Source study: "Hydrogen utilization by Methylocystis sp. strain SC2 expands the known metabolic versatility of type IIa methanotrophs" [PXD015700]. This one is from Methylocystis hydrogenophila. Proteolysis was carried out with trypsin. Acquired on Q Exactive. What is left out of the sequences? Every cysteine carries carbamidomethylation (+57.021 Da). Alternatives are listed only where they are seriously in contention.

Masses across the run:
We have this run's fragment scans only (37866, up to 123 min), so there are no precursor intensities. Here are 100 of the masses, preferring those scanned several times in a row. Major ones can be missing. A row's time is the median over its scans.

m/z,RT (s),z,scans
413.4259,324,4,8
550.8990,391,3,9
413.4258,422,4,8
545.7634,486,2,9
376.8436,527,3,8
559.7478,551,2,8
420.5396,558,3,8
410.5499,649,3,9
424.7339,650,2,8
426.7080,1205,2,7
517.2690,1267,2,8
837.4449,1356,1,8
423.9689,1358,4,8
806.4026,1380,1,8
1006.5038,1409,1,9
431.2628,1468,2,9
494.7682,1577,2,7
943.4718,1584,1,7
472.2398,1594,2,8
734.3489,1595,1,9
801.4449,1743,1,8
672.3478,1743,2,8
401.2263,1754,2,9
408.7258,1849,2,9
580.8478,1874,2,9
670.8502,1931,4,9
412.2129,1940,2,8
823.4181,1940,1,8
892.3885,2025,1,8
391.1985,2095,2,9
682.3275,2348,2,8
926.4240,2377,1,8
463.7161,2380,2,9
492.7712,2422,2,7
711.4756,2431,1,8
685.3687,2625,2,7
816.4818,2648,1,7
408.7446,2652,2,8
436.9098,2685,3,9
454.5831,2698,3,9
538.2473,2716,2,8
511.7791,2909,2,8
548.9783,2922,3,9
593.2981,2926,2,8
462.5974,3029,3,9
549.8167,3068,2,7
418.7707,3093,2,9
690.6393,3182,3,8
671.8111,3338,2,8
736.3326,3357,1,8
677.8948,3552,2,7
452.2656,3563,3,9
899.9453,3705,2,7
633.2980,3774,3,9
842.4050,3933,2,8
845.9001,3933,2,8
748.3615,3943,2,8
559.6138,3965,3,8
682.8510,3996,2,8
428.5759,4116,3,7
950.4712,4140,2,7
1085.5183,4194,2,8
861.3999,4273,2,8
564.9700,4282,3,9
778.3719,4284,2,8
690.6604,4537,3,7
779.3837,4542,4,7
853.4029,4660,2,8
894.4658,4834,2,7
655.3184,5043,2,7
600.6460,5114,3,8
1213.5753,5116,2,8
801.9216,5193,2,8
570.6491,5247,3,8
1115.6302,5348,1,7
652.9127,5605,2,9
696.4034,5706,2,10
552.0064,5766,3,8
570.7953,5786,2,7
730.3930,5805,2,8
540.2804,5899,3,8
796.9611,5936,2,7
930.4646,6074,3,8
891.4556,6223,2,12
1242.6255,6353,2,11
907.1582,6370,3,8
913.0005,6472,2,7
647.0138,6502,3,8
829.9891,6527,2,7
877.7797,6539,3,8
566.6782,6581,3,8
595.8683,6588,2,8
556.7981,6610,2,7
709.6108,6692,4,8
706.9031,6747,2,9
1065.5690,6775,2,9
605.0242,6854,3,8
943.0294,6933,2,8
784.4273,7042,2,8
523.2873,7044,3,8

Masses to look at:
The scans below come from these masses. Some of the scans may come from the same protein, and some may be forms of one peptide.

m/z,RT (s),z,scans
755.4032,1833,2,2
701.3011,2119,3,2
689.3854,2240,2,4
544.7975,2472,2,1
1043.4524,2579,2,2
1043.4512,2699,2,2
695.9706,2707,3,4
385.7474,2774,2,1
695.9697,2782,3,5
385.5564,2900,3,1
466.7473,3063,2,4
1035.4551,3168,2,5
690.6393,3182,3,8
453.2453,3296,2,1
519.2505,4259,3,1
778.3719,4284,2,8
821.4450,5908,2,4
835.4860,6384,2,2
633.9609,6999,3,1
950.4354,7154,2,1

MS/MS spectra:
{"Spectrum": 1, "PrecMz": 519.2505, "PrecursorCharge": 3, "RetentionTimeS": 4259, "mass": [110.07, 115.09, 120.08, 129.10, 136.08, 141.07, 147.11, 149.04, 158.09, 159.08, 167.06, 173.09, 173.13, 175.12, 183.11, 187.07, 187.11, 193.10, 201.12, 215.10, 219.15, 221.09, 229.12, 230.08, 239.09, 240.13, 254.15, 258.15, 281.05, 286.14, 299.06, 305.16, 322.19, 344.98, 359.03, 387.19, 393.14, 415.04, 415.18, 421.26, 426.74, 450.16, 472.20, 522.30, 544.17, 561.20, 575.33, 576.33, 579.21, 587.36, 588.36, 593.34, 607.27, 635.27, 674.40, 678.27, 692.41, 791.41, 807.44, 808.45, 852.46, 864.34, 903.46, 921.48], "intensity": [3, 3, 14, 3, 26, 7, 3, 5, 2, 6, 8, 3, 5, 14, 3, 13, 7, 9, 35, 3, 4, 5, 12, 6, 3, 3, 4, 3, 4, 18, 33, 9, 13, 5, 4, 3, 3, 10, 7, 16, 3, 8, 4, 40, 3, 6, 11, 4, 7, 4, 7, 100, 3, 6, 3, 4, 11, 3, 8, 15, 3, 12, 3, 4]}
Fragment ions: 175.12 (y1 +R), 322.19 (y2 +F), 421.26 (y3 +V), 522.30 (y4 +T), 593.34 (y5 +A), 692.41 (y6 +V), 807.44 (y7 +D), 921.48 (y8 +N), 187.07 (b2 +AD), 286.14 (b3 +V), 415.18 (b4 +E), 472.20 (b5 +G), 635.27 (b6 +Y), 864.34 (b8 +ND), 158.09 (y1-NH3), 305.16 (y2-NH3), 575.33 (y5-H2O), 674.40 (y6-H2O), 903.46 (y8-H2O), 159.08 (a2), 258.15 (a3), 387.19 (a4), 173.09 (int AT), 173.13 (int TV-CO), 183.11 (int TV-H2O), 187.11 (int DV-CO), 193.10 (int GY-CO), 201.12 (int TV), 215.10 (int DV), 221.09 (int GY), 229.12 (int VE), 230.08 (int ND), 393.14 (int YND), 450.16 (int GYND), 120.08 (Imm-F), 136.08 (Imm-Y)
Ranking:
1. ADVEGYNDVATVFR [99%]

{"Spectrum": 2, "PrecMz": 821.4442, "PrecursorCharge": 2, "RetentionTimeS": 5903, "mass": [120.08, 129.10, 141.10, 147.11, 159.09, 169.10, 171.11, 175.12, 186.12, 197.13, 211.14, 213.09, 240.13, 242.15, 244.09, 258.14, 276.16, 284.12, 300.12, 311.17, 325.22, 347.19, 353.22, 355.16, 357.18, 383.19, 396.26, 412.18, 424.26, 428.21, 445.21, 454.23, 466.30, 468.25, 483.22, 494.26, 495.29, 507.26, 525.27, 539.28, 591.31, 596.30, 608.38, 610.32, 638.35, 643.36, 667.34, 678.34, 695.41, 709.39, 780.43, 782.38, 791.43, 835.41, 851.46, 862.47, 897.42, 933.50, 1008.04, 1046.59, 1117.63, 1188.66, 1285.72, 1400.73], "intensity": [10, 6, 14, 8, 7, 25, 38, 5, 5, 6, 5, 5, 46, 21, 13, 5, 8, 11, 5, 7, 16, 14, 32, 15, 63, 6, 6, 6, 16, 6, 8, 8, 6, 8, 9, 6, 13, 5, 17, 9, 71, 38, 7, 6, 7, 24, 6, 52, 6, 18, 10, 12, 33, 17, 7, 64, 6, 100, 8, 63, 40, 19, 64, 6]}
Fragment ions: no ion series assigned
Ranking: no confident match

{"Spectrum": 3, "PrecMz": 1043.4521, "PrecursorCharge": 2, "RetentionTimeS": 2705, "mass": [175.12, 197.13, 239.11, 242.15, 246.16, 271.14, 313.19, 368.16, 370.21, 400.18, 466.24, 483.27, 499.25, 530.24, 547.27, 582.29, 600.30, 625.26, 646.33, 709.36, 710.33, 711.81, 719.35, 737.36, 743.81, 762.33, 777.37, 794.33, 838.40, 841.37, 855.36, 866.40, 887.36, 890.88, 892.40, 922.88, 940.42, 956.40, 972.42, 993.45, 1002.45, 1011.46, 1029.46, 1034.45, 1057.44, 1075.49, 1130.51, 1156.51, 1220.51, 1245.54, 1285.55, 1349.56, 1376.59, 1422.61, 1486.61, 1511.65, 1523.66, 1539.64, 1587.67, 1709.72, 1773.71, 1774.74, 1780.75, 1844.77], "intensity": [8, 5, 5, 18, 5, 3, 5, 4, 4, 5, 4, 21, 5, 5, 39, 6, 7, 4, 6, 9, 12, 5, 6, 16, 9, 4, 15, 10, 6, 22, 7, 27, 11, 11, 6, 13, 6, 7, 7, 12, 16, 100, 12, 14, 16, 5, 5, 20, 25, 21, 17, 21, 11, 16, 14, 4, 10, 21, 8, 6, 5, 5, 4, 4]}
Fragment ions: 175.12 (y1 +R), 246.16 (y2 +A), 547.27 (y5 +PGM(+15.99)), 710.33 (y6 +Y), 841.37 (y7 +M), 956.40 (y8 +D), 1057.44 (y9 +T), 1220.51 (y10 +Y), 1349.56 (y11 +E), 1486.61 (y12 +H), 743.81 (y12++), 1587.67 (y13 +T), 794.33 (y13++), 1773.71 (y15 +GE), 887.36 (y15++), 1844.77 (y16 +A), 922.88 (y16++), 972.42 (y17++ +V), 242.15 (b3 +AAV), 313.19 (b4 +A), 370.21 (b5 +G), 499.25 (b6 +E), 600.30 (b7 +T), 737.36 (b8 +H), 866.40 (b9 +E), 1029.46 (b10 +Y), 1130.51 (b11 +T), 1245.54 (b12 +D), 1376.59 (b13 +M), 1539.64 (b14 +Y), 483.27 (y5-CH4SO), 530.24 (y5-NH3), 646.33 (y6-CH4SO), 777.37 (y7-CH4SO), 892.40 (y8-CH4SO), 993.45 (y9-CH4SO), 1156.51 (y10-CH4SO), 1285.55 (y11-CH4SO), 1422.61 (y12-CH4SO), 711.81 (y12-CH4SO++), 1523.66 (y13-CH4SO), 762.33 (y13-CH4SO++), 1709.72 (y15-CH4SO), 855.36 (y15-CH4SO++), 1780.75 (y16-CH4SO), 890.88 (y16-CH4SO++), 940.42 (y17-CH4SO++), 582.29 (b7-H2O), 719.35 (b8-H2O), 1011.46 (b10-H2O), 709.36 (a8), 838.40 (a9), 1511.65 (a14), 1034.45 (precursor-H2O++), 239.11 (int TH), 368.16 (int ETH)
Ranking:
1. AAVAGETHEYTDMYPGM(+15.99)AR [95%]

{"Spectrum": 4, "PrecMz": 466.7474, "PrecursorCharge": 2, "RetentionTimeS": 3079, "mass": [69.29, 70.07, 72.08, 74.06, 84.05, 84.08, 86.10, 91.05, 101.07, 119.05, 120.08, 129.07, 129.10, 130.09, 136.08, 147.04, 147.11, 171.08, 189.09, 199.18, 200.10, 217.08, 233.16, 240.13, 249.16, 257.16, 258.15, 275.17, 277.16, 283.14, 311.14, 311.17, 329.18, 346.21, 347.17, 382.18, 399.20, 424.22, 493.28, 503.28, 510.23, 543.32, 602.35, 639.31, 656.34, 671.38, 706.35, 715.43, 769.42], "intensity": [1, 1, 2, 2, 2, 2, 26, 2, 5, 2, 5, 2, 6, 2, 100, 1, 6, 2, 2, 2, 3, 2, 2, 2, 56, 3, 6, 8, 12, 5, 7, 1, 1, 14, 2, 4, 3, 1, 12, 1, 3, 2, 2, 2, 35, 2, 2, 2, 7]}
Fragment ions: 147.11 (y1 +K), 275.17 (y2 +Q), 346.21 (y3 +A), 493.28 (y4 +F), 656.34 (y5 +Y), 769.42 (y6 +L), 277.16 (b2 +YL), 129.10 (y1-H2O), 130.09 (y1-NH3), 257.16 (y2-H2O), 258.15 (y2-NH3), 329.18 (y3-NH3), 639.31 (y5-NH3), 249.16 (a2), 200.10 (int AQ), 283.14 (int YF-CO), 311.14 (int YF), 347.17 (int FAQ), 382.18 (int YFA), 424.22 (int LYF), 510.23 (int YFAQ), 84.05 (Imm-Q-NH3), 84.08 (Imm-K-NH3), 86.10 (Imm-L/I), 101.07 (Imm-Q), 120.08 (Imm-F), 136.08 (Imm-Y)
Ranking:
1. YLYFAQK [99%]

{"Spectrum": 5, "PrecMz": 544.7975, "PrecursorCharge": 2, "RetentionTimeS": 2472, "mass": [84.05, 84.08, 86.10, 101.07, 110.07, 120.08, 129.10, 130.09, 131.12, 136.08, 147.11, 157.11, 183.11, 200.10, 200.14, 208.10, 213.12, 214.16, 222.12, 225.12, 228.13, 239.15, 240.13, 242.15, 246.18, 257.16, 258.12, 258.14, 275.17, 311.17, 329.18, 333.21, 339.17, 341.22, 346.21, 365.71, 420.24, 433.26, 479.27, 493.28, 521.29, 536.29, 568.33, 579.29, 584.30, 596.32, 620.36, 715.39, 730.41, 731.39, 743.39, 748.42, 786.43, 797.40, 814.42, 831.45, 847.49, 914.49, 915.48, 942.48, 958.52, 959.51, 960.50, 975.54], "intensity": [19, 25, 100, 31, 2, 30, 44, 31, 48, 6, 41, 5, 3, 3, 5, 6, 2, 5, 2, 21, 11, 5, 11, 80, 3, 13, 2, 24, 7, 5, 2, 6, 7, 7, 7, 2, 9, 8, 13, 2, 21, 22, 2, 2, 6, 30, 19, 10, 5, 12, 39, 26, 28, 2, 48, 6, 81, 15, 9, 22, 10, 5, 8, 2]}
Relative to scan 4, this peptide measures about 156.10 Da heavier. The peaks in common include scan 4's y1, y2, y3 and y4. Shifted by that mass: scan 4's b2 to 433.26 (b3 here).
Fragment ions: 147.11 (y1 +K), 275.17 (y2 +Q), 346.21 (y3 +A), 493.28 (y4 +F), 433.26 (b3 +RYL), 596.32 (b4 +Y), 743.39 (b5 +F), 814.42 (b6 +A), 942.48 (b7 +Q), 129.10 (y1-H2O), 130.09 (y1-NH3), 257.16 (y2-H2O), 258.14 (y2-NH3), 329.18 (y3-NH3), 579.29 (b4-NH3), 797.40 (b6-NH3), 715.39 (a5), 786.43 (a6), 914.49 (a7), 536.29 (precursor-NH3++), 84.05 (Imm-Q-NH3), 84.08 (Imm-K-NH3), 86.10 (Imm-L/I), 101.07 (Imm-Q), 120.08 (Imm-F), 136.08 (Imm-Y)
Ranking:
1. RYLYFAQK [99%]
Likely also present: LQVQVTSSVK (2+), giving 242.15 (b2), 246.18 (y2), 333.21 (y3), 341.22 (b3), 420.24 (y4), 521.29 (y5), 620.36 (y6), 748.42 (y7), 847.49 (y8), 975.54 (y9)

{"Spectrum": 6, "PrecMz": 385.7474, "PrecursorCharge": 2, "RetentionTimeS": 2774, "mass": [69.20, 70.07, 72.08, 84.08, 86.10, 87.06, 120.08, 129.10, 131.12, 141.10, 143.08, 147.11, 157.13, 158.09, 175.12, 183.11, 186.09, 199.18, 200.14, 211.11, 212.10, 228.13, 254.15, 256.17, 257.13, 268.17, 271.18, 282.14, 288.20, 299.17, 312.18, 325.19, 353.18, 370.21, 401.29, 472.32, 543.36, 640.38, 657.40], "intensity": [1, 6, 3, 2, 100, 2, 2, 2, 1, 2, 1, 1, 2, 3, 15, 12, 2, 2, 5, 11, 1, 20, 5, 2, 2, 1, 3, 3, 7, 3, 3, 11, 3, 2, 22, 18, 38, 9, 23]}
Fragment ions: 175.12 (y1 +R), 288.20 (y2 +I), 401.29 (y3 +I), 472.32 (y4 +A), 543.36 (y5 +A), 228.13 (b2 +QV), 299.17 (b3 +A), 370.21 (b4 +A), 158.09 (y1-NH3), 211.11 (b2-NH3), 282.14 (b3-NH3), 353.18 (b4-NH3), 200.14 (a2), 271.18 (a3), 143.08 (int AA), 256.17 (int AAI), 72.08 (Imm-V), 86.10 (Imm-L/I)
Ranking:
1. QVAAIIR [99%]

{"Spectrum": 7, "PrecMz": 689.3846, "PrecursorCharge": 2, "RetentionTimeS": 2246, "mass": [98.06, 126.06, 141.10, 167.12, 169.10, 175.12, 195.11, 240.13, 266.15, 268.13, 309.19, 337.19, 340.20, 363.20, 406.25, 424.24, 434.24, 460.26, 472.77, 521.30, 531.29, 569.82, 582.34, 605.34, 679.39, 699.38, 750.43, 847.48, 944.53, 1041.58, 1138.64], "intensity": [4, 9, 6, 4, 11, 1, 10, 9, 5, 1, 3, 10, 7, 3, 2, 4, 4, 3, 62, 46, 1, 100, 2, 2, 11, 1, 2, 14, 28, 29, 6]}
Fragment ions: no ion series assigned
Ranking: unknown

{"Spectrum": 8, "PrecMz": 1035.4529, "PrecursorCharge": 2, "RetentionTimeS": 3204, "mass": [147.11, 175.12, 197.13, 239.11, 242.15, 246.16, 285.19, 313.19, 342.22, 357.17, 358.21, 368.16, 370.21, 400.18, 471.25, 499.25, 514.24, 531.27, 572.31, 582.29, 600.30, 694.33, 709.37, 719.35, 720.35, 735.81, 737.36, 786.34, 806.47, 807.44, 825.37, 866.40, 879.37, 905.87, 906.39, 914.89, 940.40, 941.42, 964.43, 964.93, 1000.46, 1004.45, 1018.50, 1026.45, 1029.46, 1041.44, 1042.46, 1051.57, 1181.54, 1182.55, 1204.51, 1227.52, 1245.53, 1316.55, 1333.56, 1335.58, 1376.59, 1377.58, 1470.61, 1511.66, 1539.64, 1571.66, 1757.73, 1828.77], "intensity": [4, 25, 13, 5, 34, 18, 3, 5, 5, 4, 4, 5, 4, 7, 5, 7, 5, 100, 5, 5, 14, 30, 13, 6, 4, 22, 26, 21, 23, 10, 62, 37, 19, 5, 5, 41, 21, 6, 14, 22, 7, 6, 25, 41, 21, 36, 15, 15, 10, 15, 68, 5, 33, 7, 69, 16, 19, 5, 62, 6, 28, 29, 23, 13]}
Compared with scan 3, this peptide measures about 16.00 Da lighter. Recurring here: that scan's b8, b9, b10, b12, b13, b14, y1 and y2. Shifted by that mass: that scan's y5 to 531.27, y6 to 694.33, y7 to 825.37, y8 to 940.40, y9 to 1041.44.
Fragment ions: 175.12 (y1 +R), 246.16 (y2 +A), 531.27 (y5 +PGM), 694.33 (y6 +Y), 825.37 (y7 +M), 940.40 (y8 +D), 1041.44 (y9 +T), 1204.51 (y10 +Y), 1333.56 (y11 +E), 1470.61 (y12 +H), 735.81 (y12++), 1571.66 (y13 +T), 786.34 (y13++), 1757.73 (y15 +GE), 879.37 (y15++), 1828.77 (y16 +A), 914.89 (y16++), 242.15 (b3 +AAV), 313.19 (b4 +A), 370.21 (b5 +G), 499.25 (b6 +E), 600.30 (b7 +T), 737.36 (b8 +H), 866.40 (b9 +E), 1029.46 (b10 +Y), 1245.53 (b12 +TD), 1376.59 (b13 +M), 1539.64 (b14 +Y), 514.24 (y5-NH3), 905.87 (y16-H2O++), 582.29 (b7-H2O), 719.35 (b8-H2O), 1227.52 (b12-H2O), 285.19 (a4), 342.22 (a5), 471.25 (a6), 1026.45 (precursor-H2O++), 239.11 (int TH), 368.16 (int ETH)
Ranking:
1. AAVAGETHEYTDMYPGMAR [99%]

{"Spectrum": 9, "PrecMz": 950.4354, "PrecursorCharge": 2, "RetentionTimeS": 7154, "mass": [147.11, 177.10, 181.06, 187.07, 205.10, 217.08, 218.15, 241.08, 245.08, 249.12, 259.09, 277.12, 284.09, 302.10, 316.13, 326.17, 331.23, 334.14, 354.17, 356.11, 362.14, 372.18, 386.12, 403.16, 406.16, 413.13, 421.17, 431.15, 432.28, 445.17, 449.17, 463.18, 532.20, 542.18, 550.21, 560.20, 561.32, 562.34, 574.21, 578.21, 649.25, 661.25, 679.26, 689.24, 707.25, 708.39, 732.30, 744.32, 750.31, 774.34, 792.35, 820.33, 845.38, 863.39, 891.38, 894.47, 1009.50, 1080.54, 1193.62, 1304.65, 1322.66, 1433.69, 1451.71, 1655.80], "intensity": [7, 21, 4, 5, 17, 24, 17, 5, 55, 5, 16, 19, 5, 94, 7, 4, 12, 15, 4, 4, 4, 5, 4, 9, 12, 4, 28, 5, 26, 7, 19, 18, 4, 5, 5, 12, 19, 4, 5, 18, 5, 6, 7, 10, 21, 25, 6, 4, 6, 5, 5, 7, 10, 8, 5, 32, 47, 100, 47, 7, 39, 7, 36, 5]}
Fragment ions: 147.11 (y1 +K), 218.15 (y2 +A), 331.23 (y3 +L), 432.28 (y4 +T), 561.32 (y5 +E), 708.39 (y6 +F), 894.47 (y7 +W), 1009.50 (y8 +D), 1080.54 (y9 +A), 1193.62 (y10 +I), 1322.66 (y11 +E), 1451.71 (y12 +E), 1655.80 (y14 +GF), 245.08 (b2 +DE), 302.10 (b3 +G), 449.17 (b4 +F), 578.21 (b5 +E), 707.25 (b6 +E), 820.33 (b7 +I), 891.38 (b8 +A), 1304.65 (y11-H2O), 1433.69 (y12-H2O), 284.09 (b3-H2O), 431.15 (b4-H2O), 560.20 (b5-H2O), 689.24 (b6-H2O), 217.08 (a2), 421.17 (a4), 550.21 (a5), 679.26 (a6), 177.10 (int GF-CO), 187.07 (int EG), 205.10 (int GF), 241.08 (int EE-H2O), 249.12 (int FE-CO), 259.09 (int EE), 277.12 (int FE), 316.13 (int EGF-H2O), 334.14 (int EGF), 354.17 (int EEI-H2O), 372.18 (int EEI), 406.16 (int FEE), 463.18 (int EGFE)
Ranking:
1. DEGFEEIADWFETLAK [99%]

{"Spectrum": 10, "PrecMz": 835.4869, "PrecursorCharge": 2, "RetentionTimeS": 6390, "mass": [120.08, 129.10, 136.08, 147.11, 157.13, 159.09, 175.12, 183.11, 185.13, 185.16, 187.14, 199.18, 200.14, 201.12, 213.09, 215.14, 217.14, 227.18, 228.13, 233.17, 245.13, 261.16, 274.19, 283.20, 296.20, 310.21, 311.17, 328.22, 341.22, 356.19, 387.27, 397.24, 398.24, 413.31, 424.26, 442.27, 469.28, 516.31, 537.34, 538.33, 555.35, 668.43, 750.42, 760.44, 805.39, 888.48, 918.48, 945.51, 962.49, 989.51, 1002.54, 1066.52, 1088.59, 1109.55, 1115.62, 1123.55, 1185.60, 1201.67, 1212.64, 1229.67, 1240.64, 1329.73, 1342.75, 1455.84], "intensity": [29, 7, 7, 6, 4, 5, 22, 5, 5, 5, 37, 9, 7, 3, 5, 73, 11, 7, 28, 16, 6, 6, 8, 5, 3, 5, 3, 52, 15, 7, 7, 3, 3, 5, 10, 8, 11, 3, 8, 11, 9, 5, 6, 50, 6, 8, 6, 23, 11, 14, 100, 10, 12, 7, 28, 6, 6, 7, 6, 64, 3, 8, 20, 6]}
Fragment ions: 175.12 (y1 +R), 274.19 (y2 +V), 387.27 (y3 +I), 516.31 (y4 +E), 760.44 (y6 +PF), 945.51 (y8 +GQ), 1002.54 (y9 +G), 1115.62 (y10 +L), 1229.67 (y11 +N), 1342.75 (y12 +I), 1455.84 (y13 +L), 215.14 (b2 +TL), 328.22 (b3 +L), 555.35 (b5 +IN), 668.43 (b6 +L), 1212.64 (y11-NH3), 310.21 (b3-H2O), 537.34 (b5-H2O), 538.33 (b5-NH3), 187.14 (a2), 199.18 (int LL-CO), 200.14 (int IN-CO), 227.18 (int LL), 228.13 (int IN), 341.22 (int LIN), 356.19 (int LGGQ), 120.08 (Imm-F)
Ranking:
1. TLLINLGGQPFEIVR [99%]

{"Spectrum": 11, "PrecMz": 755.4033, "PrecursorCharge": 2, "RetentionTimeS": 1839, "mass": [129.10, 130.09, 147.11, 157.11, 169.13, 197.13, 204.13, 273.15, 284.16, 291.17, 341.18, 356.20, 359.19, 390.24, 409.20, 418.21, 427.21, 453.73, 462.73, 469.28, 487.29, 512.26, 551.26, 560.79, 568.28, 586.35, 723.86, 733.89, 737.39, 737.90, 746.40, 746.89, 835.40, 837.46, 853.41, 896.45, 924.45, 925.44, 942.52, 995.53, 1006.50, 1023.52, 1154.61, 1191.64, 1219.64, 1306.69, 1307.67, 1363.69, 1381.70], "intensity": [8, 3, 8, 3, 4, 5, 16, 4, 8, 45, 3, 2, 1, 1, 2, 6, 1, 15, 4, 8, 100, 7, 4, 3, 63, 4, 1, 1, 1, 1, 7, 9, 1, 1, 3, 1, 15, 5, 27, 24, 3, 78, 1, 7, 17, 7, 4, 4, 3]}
Fragment ions: no ion series assigned
Ranking: unknown

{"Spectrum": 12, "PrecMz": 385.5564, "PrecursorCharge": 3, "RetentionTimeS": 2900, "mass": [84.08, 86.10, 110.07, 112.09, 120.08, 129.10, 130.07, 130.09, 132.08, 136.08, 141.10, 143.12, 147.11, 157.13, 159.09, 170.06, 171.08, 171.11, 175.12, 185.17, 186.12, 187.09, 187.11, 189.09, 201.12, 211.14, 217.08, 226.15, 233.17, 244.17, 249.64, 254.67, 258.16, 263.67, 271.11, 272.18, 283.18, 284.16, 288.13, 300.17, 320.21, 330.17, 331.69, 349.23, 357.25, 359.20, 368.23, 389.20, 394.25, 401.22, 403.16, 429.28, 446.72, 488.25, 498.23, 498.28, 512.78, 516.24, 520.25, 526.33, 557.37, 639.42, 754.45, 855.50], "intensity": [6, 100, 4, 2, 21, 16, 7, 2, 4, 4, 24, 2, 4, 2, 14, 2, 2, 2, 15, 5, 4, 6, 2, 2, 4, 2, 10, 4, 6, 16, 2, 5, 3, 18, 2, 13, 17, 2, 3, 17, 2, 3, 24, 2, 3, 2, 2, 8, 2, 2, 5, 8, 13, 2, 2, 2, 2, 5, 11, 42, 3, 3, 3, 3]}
Fragment ions: 147.11 (y1 +K), 244.17 (y2 +P), 429.28 (y4 +GK), 526.33 (y5 +P), 263.67 (y5++), 639.42 (y6 +I), 320.21 (y6++), 754.45 (y7 +D), 855.50 (y8 +T), 300.17 (b2 +LW), 401.22 (b3 +T), 516.24 (b4 +D), 129.10 (y1-H2O), 130.09 (y1-NH3), 226.15 (y2-H2O), 512.78 (y9-NH3++), 272.18 (a2), 488.25 (a4), 186.12 (int GK), 189.09 (int TD-CO), 211.14 (int IP), 217.08 (int TD), 283.18 (int PGK), 288.13 (int WT), 330.17 (int TDI), 403.16 (int WTD), 84.08 (Imm-K-NH3), 86.10 (Imm-L/I), 159.09 (Imm-W)
Ranking:
1. LWTDIPGKPK [99%]

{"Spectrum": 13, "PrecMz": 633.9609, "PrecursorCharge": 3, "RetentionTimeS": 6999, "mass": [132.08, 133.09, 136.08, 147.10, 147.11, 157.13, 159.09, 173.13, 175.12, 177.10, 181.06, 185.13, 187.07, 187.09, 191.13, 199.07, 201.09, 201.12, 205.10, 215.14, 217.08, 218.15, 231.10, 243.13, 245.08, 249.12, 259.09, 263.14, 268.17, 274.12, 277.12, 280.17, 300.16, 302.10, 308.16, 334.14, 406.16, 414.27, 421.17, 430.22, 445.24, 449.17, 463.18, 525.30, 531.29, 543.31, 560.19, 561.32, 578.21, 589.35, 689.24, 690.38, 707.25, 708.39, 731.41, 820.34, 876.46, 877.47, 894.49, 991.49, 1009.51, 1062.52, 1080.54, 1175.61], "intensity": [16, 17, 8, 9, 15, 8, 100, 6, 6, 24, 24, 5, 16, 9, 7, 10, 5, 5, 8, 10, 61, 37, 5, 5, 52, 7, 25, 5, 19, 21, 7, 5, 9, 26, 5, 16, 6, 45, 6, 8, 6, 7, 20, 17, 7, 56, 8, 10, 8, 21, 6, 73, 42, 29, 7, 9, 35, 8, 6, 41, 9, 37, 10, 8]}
Same neutral mass as scan 9, in a different charge state, but 3 min earlier. The peaks in common include scan 9's b7, y1, y2, y5, y6, y7, y8 and y9.
Fragment ions: 147.11 (y1 +K), 218.15 (y2 +A), 561.32 (y5 +ETL), 708.39 (y6 +F), 894.49 (y7 +W), 1009.51 (y8 +D), 1080.54 (y9 +A), 245.08 (b2 +DE), 302.10 (b3 +G), 449.17 (b4 +F), 578.21 (b5 +E), 707.25 (b6 +E), 820.34 (b7 +I), 201.12 (y2-NH3), 414.27 (y4-H2O), 543.31 (y5-H2O), 690.38 (y6-H2O), 876.46 (y7-H2O), 991.49 (y8-H2O), 1062.52 (y9-H2O), 1175.61 (y10-H2O), 560.19 (b5-H2O), 689.24 (b6-H2O), 217.08 (a2), 421.17 (a4), 157.13 (int IA-CO), 177.10 (int GF-CO), 185.13 (int IA), 187.07 (int EG), 205.10 (int GF), 215.14 (int TL), 231.10 (int ET), 243.13 (int EI), 249.12 (int FE-CO), 259.09 (int EE), 277.12 (int FE), 300.16 (int IAD), 334.14 (int EGF), 406.16 (int FEE), 463.18 (int EGFE), 159.09 (Imm-W)
Ranking:
1. DEGFEEIADWFETLAK [99%]

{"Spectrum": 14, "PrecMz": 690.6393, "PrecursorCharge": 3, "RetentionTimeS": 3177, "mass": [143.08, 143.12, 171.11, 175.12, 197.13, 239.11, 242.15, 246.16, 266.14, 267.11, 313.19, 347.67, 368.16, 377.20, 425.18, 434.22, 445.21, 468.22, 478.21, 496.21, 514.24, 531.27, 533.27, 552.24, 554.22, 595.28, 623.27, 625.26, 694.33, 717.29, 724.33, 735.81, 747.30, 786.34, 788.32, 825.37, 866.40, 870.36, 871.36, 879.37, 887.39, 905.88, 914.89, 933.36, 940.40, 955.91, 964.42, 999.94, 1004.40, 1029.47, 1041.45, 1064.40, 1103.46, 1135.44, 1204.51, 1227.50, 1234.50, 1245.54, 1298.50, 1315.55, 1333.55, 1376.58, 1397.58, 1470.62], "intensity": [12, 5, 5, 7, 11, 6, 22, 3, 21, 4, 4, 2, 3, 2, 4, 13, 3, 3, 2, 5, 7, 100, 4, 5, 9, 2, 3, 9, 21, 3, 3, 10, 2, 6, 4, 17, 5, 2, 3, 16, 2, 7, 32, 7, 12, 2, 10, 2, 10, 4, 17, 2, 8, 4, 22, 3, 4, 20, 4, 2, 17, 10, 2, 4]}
Same neutral mass as scan 8, in a different charge state and at about the same time. Shared peaks include that scan's y9, y10, y11, y12, y12++, y13++, y15++ and y16++.
Fragment ions: 175.12 (y1 +R), 246.16 (y2 +A), 377.20 (y3 +M), 434.22 (y4 +G), 531.27 (y5 +P), 266.14 (y5++), 694.33 (y6 +Y), 347.67 (y6++), 825.37 (y7 +M), 940.40 (y8 +D), 1041.45 (y9 +T), 1204.51 (y10 +Y), 1333.55 (y11 +E), 1470.62 (y12 +H), 735.81 (y12++), 786.34 (y13++ +T), 879.37 (y15++ +GE), 914.89 (y16++ +A), 964.42 (y17++ +V), 999.94 (y18++ +A), 143.08 (b2 +AA), 242.15 (b3 +V), 313.19 (b4 +A), 866.40 (b9), 1029.47 (b10 +Y), 1245.54 (b12 +TD), 623.27 (b12++), 1376.58 (b13 +M), 514.24 (y5-NH3), 1315.55 (y11-H2O), 870.36 (y15-H2O++), 905.88 (y16-H2O++), 955.91 (y17-NH3++), 143.12 (int AV-CO), 171.11 (int AV), 239.11 (int TH), 267.11 (int HE), 368.16 (int ETH), 425.18 (int GETH)
Ranking:
1. AAVAGETHEYTDMYPGMAR [99%]

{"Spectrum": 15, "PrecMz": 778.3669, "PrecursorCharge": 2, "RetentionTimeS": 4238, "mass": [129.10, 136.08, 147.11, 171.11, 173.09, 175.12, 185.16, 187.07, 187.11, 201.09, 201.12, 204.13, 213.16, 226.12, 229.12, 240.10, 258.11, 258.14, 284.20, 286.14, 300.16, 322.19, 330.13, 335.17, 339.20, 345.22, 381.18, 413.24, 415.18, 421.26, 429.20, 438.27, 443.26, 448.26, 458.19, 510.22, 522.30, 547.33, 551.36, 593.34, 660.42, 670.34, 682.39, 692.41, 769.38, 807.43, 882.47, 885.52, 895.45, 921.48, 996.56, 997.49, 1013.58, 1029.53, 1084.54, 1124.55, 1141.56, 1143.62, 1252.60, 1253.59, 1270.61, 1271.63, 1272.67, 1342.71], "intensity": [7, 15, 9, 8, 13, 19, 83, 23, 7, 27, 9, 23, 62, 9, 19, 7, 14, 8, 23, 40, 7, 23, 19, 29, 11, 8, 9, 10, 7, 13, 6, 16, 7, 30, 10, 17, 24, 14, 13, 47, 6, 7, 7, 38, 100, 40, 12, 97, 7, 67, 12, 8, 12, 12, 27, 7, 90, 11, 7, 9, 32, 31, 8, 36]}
Same neutral mass as scan 1, at another charge and at about the same time. Shared peaks include scan 1's y1, y2, y3, y4, y5, y6, y7 and y8.
Fragment ions: 175.12 (y1 +R), 322.19 (y2 +F), 421.26 (y3 +V), 522.30 (y4 +T), 593.34 (y5 +A), 692.41 (y6 +V), 807.43 (y7 +D), 921.48 (y8 +N), 1084.54 (y9 +Y), 1141.56 (y10 +G), 1270.61 (y11 +E), 187.07 (b2 +AD), 286.14 (b3 +V), 415.18 (b4 +E), 1252.60 (y11-H2O), 1253.59 (y11-NH3), 258.14 (a3), 136.08 (Imm-Y)
Ranking:
1. ADVEGYNDVATVFR [90%]

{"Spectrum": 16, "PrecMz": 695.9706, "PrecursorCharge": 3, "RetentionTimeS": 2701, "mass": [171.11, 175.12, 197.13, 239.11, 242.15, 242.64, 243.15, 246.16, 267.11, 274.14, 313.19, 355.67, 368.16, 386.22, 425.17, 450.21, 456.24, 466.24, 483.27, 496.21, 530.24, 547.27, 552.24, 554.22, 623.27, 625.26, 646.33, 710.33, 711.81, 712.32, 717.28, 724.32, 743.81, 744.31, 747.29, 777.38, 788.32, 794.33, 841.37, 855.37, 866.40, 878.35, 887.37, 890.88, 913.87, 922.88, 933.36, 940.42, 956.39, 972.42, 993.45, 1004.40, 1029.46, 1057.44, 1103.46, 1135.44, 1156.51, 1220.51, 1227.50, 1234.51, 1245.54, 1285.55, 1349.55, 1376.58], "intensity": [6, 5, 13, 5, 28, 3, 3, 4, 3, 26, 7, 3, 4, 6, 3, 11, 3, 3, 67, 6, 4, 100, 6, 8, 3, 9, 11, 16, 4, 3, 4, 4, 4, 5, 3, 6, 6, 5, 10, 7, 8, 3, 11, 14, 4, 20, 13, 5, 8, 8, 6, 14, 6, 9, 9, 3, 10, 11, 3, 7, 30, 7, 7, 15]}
The same neutral mass as scan 3, in a different charge state and at about the same time. Recurring here: that scan's y9, y10, y11, y12++, y13++, y15++, y16++ and y17++.
Fragment ions: 175.12 (y1 +R), 246.16 (y2 +A), 450.21 (y4 +GM(+15.99)), 547.27 (y5 +P), 274.14 (y5++), 710.33 (y6 +Y), 355.67 (y6++), 841.37 (y7 +M), 956.39 (y8 +D), 1057.44 (y9 +T), 1220.51 (y10 +Y), 1349.55 (y11 +E), 743.81 (y12++ +H), 794.33 (y13++ +T), 887.37 (y15++ +GE), 922.88 (y16++ +A), 972.42 (y17++ +V), 242.15 (b3 +AAV), 313.19 (b4 +A), 866.40 (b9), 1029.46 (b10 +Y), 1245.54 (b12 +TD), 623.27 (b12++), 1376.58 (b13 +M), 386.22 (y4-CH4SO), 483.27 (y5-CH4SO), 530.24 (y5-NH3), 646.33 (y6-CH4SO), 777.38 (y7-CH4SO), 993.45 (y9-CH4SO), 1156.51 (y10-CH4SO), 1285.55 (y11-CH4SO), 711.81 (y12-CH4SO++), 855.37 (y15-CH4SO++), 890.88 (y16-CH4SO++), 913.87 (y16-H2O++), 940.42 (y17-CH4SO++), 171.11 (int AV), 239.11 (int TH), 368.16 (int ETH), 425.17 (int GETH), 744.31 (y12++ iso1)
Ranking:
1. AAVAGETHEYTDMYPGM(+15.99)AR [99%]

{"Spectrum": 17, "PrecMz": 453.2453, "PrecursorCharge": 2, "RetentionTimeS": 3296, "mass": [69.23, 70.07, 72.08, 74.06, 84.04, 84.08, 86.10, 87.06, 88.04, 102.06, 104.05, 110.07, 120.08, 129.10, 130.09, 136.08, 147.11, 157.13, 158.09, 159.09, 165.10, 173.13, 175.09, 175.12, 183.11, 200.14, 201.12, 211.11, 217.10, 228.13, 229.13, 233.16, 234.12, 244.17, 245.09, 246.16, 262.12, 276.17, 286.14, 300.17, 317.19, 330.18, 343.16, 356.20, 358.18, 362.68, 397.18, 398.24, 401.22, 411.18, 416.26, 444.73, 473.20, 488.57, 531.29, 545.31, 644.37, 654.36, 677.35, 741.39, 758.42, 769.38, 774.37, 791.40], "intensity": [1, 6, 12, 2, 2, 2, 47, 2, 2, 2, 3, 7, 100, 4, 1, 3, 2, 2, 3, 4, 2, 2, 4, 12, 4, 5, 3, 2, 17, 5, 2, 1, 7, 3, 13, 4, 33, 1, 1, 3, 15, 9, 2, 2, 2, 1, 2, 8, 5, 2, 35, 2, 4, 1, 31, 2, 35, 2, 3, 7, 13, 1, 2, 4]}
Fragment ions: 175.12 (y1 +R), 246.16 (y2 +A), 317.19 (y3 +A), 416.26 (y4 +V), 531.29 (y5 +D), 644.37 (y6 +L), 758.42 (y7 +N), 262.12 (b2 +FN), 158.09 (y1-NH3), 300.17 (y3-NH3), 741.39 (y7-NH3), 245.09 (b2-NH3), 358.18 (b3-NH3), 473.20 (b4-NH3), 234.12 (a2), 444.73 (precursor-NH3++), 200.14 (int NL-CO), 228.13 (int NL), 286.14 (int DVA), 343.16 (int NLD), 72.08 (Imm-V), 86.10 (Imm-L/I), 87.06 (Imm-N), 88.04 (Imm-D), 120.08 (Imm-F)
Ranking:
1. FNLDVAAR [99%]

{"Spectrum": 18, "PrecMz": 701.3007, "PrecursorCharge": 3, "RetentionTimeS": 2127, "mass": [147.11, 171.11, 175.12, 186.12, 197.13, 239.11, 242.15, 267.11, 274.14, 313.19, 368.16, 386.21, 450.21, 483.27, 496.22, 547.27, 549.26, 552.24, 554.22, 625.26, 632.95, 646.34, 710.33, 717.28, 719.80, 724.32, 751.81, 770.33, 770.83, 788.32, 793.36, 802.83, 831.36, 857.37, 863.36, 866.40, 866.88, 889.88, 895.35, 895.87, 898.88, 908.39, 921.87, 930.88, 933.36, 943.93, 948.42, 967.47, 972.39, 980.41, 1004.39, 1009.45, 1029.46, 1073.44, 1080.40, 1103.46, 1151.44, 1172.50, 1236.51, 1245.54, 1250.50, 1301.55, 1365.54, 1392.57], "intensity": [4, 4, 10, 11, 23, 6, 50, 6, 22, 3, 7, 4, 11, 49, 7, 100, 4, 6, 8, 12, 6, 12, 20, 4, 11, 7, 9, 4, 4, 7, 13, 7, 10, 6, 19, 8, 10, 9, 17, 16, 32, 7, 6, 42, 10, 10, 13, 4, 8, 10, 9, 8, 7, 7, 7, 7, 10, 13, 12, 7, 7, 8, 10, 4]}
Relative to scan 16, this peptide measures about 15.99 Da heavier. The peaks in common include that scan's b9, b10, b12, y1, y4, y5, y5++ and y6. Shifted by that mass: that scan's b13 to 1392.57, y7 to 857.37, y8 to 972.39, y9 to 1073.44, y10 to 1236.51.
Fragment ions: 175.12 (y1 +R), 450.21 (y4 +GM(+15.99)A), 547.27 (y5 +P), 274.14 (y5++), 710.33 (y6 +Y), 857.37 (y7 +M(+15.99)), 972.39 (y8 +D), 1073.44 (y9 +T), 1236.51 (y10 +Y), 1365.54 (y11 +E), 751.81 (y12++ +H), 895.35 (y15++ +GET), 930.88 (y16++ +A), 980.41 (y17++ +V), 242.15 (b3 +AAV), 313.19 (b4 +A), 866.40 (b9), 1029.46 (b10 +Y), 1245.54 (b12 +TD), 1392.57 (b13 +M(+15.99)), 386.21 (y4-CH4SO), 483.27 (y5-CH4SO), 793.36 (y7-CH4SO), 908.39 (y8-CH4SO), 1009.45 (y9-CH4SO), 1301.55 (y11-CH4SO), 719.80 (y12-CH4SO++), 863.36 (y15-CH4SO++), 898.88 (y16-CH4SO++), 921.87 (y16-H2O++), 948.42 (y17-CH4SO++), 171.11 (int AV), 239.11 (int TH), 267.11 (int HE), 368.16 (int ETH)
Ranking:
1. AAVAGETHEYTDM(+15.99)YPGM(+15.99)AR [99%]

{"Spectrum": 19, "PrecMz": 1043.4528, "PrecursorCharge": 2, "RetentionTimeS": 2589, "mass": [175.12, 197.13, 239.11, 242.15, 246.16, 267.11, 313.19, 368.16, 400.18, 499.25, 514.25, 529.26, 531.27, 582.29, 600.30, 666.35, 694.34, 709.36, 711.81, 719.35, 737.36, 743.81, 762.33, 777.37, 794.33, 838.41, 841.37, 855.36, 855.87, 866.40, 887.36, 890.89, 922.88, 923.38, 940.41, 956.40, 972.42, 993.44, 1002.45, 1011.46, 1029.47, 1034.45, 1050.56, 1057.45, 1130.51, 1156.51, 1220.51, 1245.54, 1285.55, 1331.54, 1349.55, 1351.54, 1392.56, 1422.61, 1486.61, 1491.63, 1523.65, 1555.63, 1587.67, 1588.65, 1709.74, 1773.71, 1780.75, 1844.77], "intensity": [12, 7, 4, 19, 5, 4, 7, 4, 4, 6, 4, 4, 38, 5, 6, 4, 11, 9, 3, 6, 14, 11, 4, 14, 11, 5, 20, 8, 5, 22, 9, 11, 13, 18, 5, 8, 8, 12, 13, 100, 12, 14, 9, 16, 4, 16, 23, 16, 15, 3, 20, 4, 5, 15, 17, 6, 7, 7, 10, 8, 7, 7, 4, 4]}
The same neutral mass as scan 16, at another charge, but 2 min earlier. A modification may sit on another residue here, which would move the fragments between the two sites. The peaks in common include scan 16's y9, y10, y11, y12++, y13++, y15++, y16++ and y17++.
Fragment ions: 175.12 (y1 +R), 246.16 (y2 +A), 531.27 (y5 +PGM), 694.34 (y6 +Y), 841.37 (y7 +M(+15.99)), 956.40 (y8 +D), 1057.45 (y9 +T), 1220.51 (y10 +Y), 1349.55 (y11 +E), 1486.61 (y12 +H), 743.81 (y12++), 1587.67 (y13 +T), 794.33 (y13++), 1773.71 (y15 +GE), 887.36 (y15++), 1844.77 (y16 +A), 922.88 (y16++), 972.42 (y17++ +V), 242.15 (b3 +AAV), 313.19 (b4 +A), 499.25 (b6 +GE), 600.30 (b7 +T), 737.36 (b8 +H), 866.40 (b9 +E), 1029.47 (b10 +Y), 1130.51 (b11 +T), 1245.54 (b12 +D), 1392.56 (b13 +M(+15.99)), 1555.63 (b14 +Y), 855.36 (b16++ +PG), 514.25 (y5-NH3), 777.37 (y7-CH4SO), 993.44 (y9-CH4SO), 1156.51 (y10-CH4SO), 1285.55 (y11-CH4SO), 1331.54 (y11-H2O), 1422.61 (y12-CH4SO), 711.81 (y12-CH4SO++), 1523.65 (y13-CH4SO), 762.33 (y13-CH4SO++), 890.89 (y16-CH4SO++), 940.41 (y17-CH4SO++), 582.29 (b7-H2O), 719.35 (b8-H2O), 1011.46 (b10-H2O), 709.36 (a8), 838.41 (a9), 1034.45 (precursor-H2O++), 239.11 (int TH), 267.11 (int HE), 368.16 (int ETH), 923.38 (y16++ iso1)
Ranking:
1. AAVAGETHEYTDM(+15.99)YPGMAR [99%]

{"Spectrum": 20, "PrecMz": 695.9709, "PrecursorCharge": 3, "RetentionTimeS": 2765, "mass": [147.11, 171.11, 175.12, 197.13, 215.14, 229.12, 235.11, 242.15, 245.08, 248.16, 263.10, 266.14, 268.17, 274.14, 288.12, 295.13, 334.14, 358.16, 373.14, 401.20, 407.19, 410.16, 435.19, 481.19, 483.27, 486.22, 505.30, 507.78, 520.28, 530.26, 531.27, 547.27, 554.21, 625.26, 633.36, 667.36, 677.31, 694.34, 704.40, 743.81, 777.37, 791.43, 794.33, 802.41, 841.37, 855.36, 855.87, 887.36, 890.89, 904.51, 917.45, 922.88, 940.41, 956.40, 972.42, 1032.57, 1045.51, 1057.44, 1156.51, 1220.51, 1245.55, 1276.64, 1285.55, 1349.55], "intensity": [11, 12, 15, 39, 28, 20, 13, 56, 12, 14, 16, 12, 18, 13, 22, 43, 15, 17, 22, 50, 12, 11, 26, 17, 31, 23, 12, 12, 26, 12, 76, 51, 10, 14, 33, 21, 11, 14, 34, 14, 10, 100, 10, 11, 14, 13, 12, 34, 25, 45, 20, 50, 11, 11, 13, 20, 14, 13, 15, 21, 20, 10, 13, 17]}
The same neutral mass as scan 19, at another charge, but 3 min later. The peaks in common include scan 19's y9, y10, y11, y12++, y13++, y15++, y16++ and y17++.
Fragment ions: 175.12 (y1 +R), 531.27 (y5), 266.14 (y5++), 694.34 (y6 +Y), 841.37 (y7 +M(+15.99)), 956.40 (y8 +D), 1057.44 (y9 +T), 1220.51 (y10 +Y), 1349.55 (y11 +E), 743.81 (y12++ +H), 794.33 (y13++ +T), 887.36 (y15++ +GE), 922.88 (y16++ +A), 972.42 (y17++ +V), 242.15 (b3 +AAV), 1245.55 (b12), 855.36 (b16++), 677.31 (y6-NH3), 777.37 (y7-CH4SO), 1156.51 (y10-CH4SO), 1285.55 (y11-CH4SO), 890.89 (y16-CH4SO++), 288.12 (int GET)
Ranking:
1. AAVAGETHEYTDM(+15.99)YPGMAR [98%]

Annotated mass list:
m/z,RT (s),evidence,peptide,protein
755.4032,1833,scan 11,unassigned,-
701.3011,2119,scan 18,AAVAGETHEYTDM(+15.99)YPGM(+15.99)AR,Rubrerythrin (A0A3G8M4X7)
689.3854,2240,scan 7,unassigned,-
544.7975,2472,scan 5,RYLYFAQK,Rubrerythrin (A0A3G8M4X7)
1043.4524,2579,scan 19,AAVAGETHEYTDM(+15.99)YPGMAR,Rubrerythrin (A0A3G8M4X7)
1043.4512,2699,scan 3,AAVAGETHEYTDMYPGM(+15.99)AR,Rubrerythrin (A0A3G8M4X7)
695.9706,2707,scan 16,AAVAGETHEYTDMYPGM(+15.99)AR,Rubrerythrin (A0A3G8M4X7)
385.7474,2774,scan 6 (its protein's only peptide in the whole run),QVAAIIR,Lipase (A0A9W6GY20) (rests on one peptide)
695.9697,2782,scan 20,AAVAGETHEYTDM(+15.99)YPGMAR,Rubrerythrin (A0A3G8M4X7)
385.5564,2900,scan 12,LWTDIPGKPK,MxaK protein (A0ABX6EHT7)
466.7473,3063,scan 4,YLYFAQK,Rubrerythrin (A0A3G8M4X7)
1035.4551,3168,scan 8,AAVAGETHEYTDMYPGMAR,Rubrerythrin (A0A3G8M4X7)
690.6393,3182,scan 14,AAVAGETHEYTDMYPGMAR,Rubrerythrin (A0A3G8M4X7)
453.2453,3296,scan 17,FNLDVAAR,MxaK protein (A0ABX6EHT7)
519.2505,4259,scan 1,ADVEGYNDVATVFR,Rubrerythrin (A0A3G8M4X7)
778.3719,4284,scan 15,ADVEGYNDVATVFR,Rubrerythrin (A0A3G8M4X7)
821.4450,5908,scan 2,unassigned,-
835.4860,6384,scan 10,TLLINLGGQPFEIVR,dut
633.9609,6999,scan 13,DEGFEEIADWFETLAK,Rubrerythrin (A0A3G8M4X7)
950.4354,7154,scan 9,DEGFEEIADWFETLAK,Rubrerythrin (A0A3G8M4X7)

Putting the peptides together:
- Scans 1, 3, 4, 5, 8, 9, 13, 14, 15, 16, 18, 19 and 20: 5 peptides of Rubrerythrin (EHO51_08140, A0A3G8M4X7, Methylocystis rosea). These scans cover residues 26-47, 85-103 and 107-122 of its 139 residues.
- Scans 12 and 17: 2 peptides of MxaK protein (F7D13_08075, A0ABX6EHT7, Methylocystis rosea). These scans cover residues 160-167 and 190-199 of its 202 residues.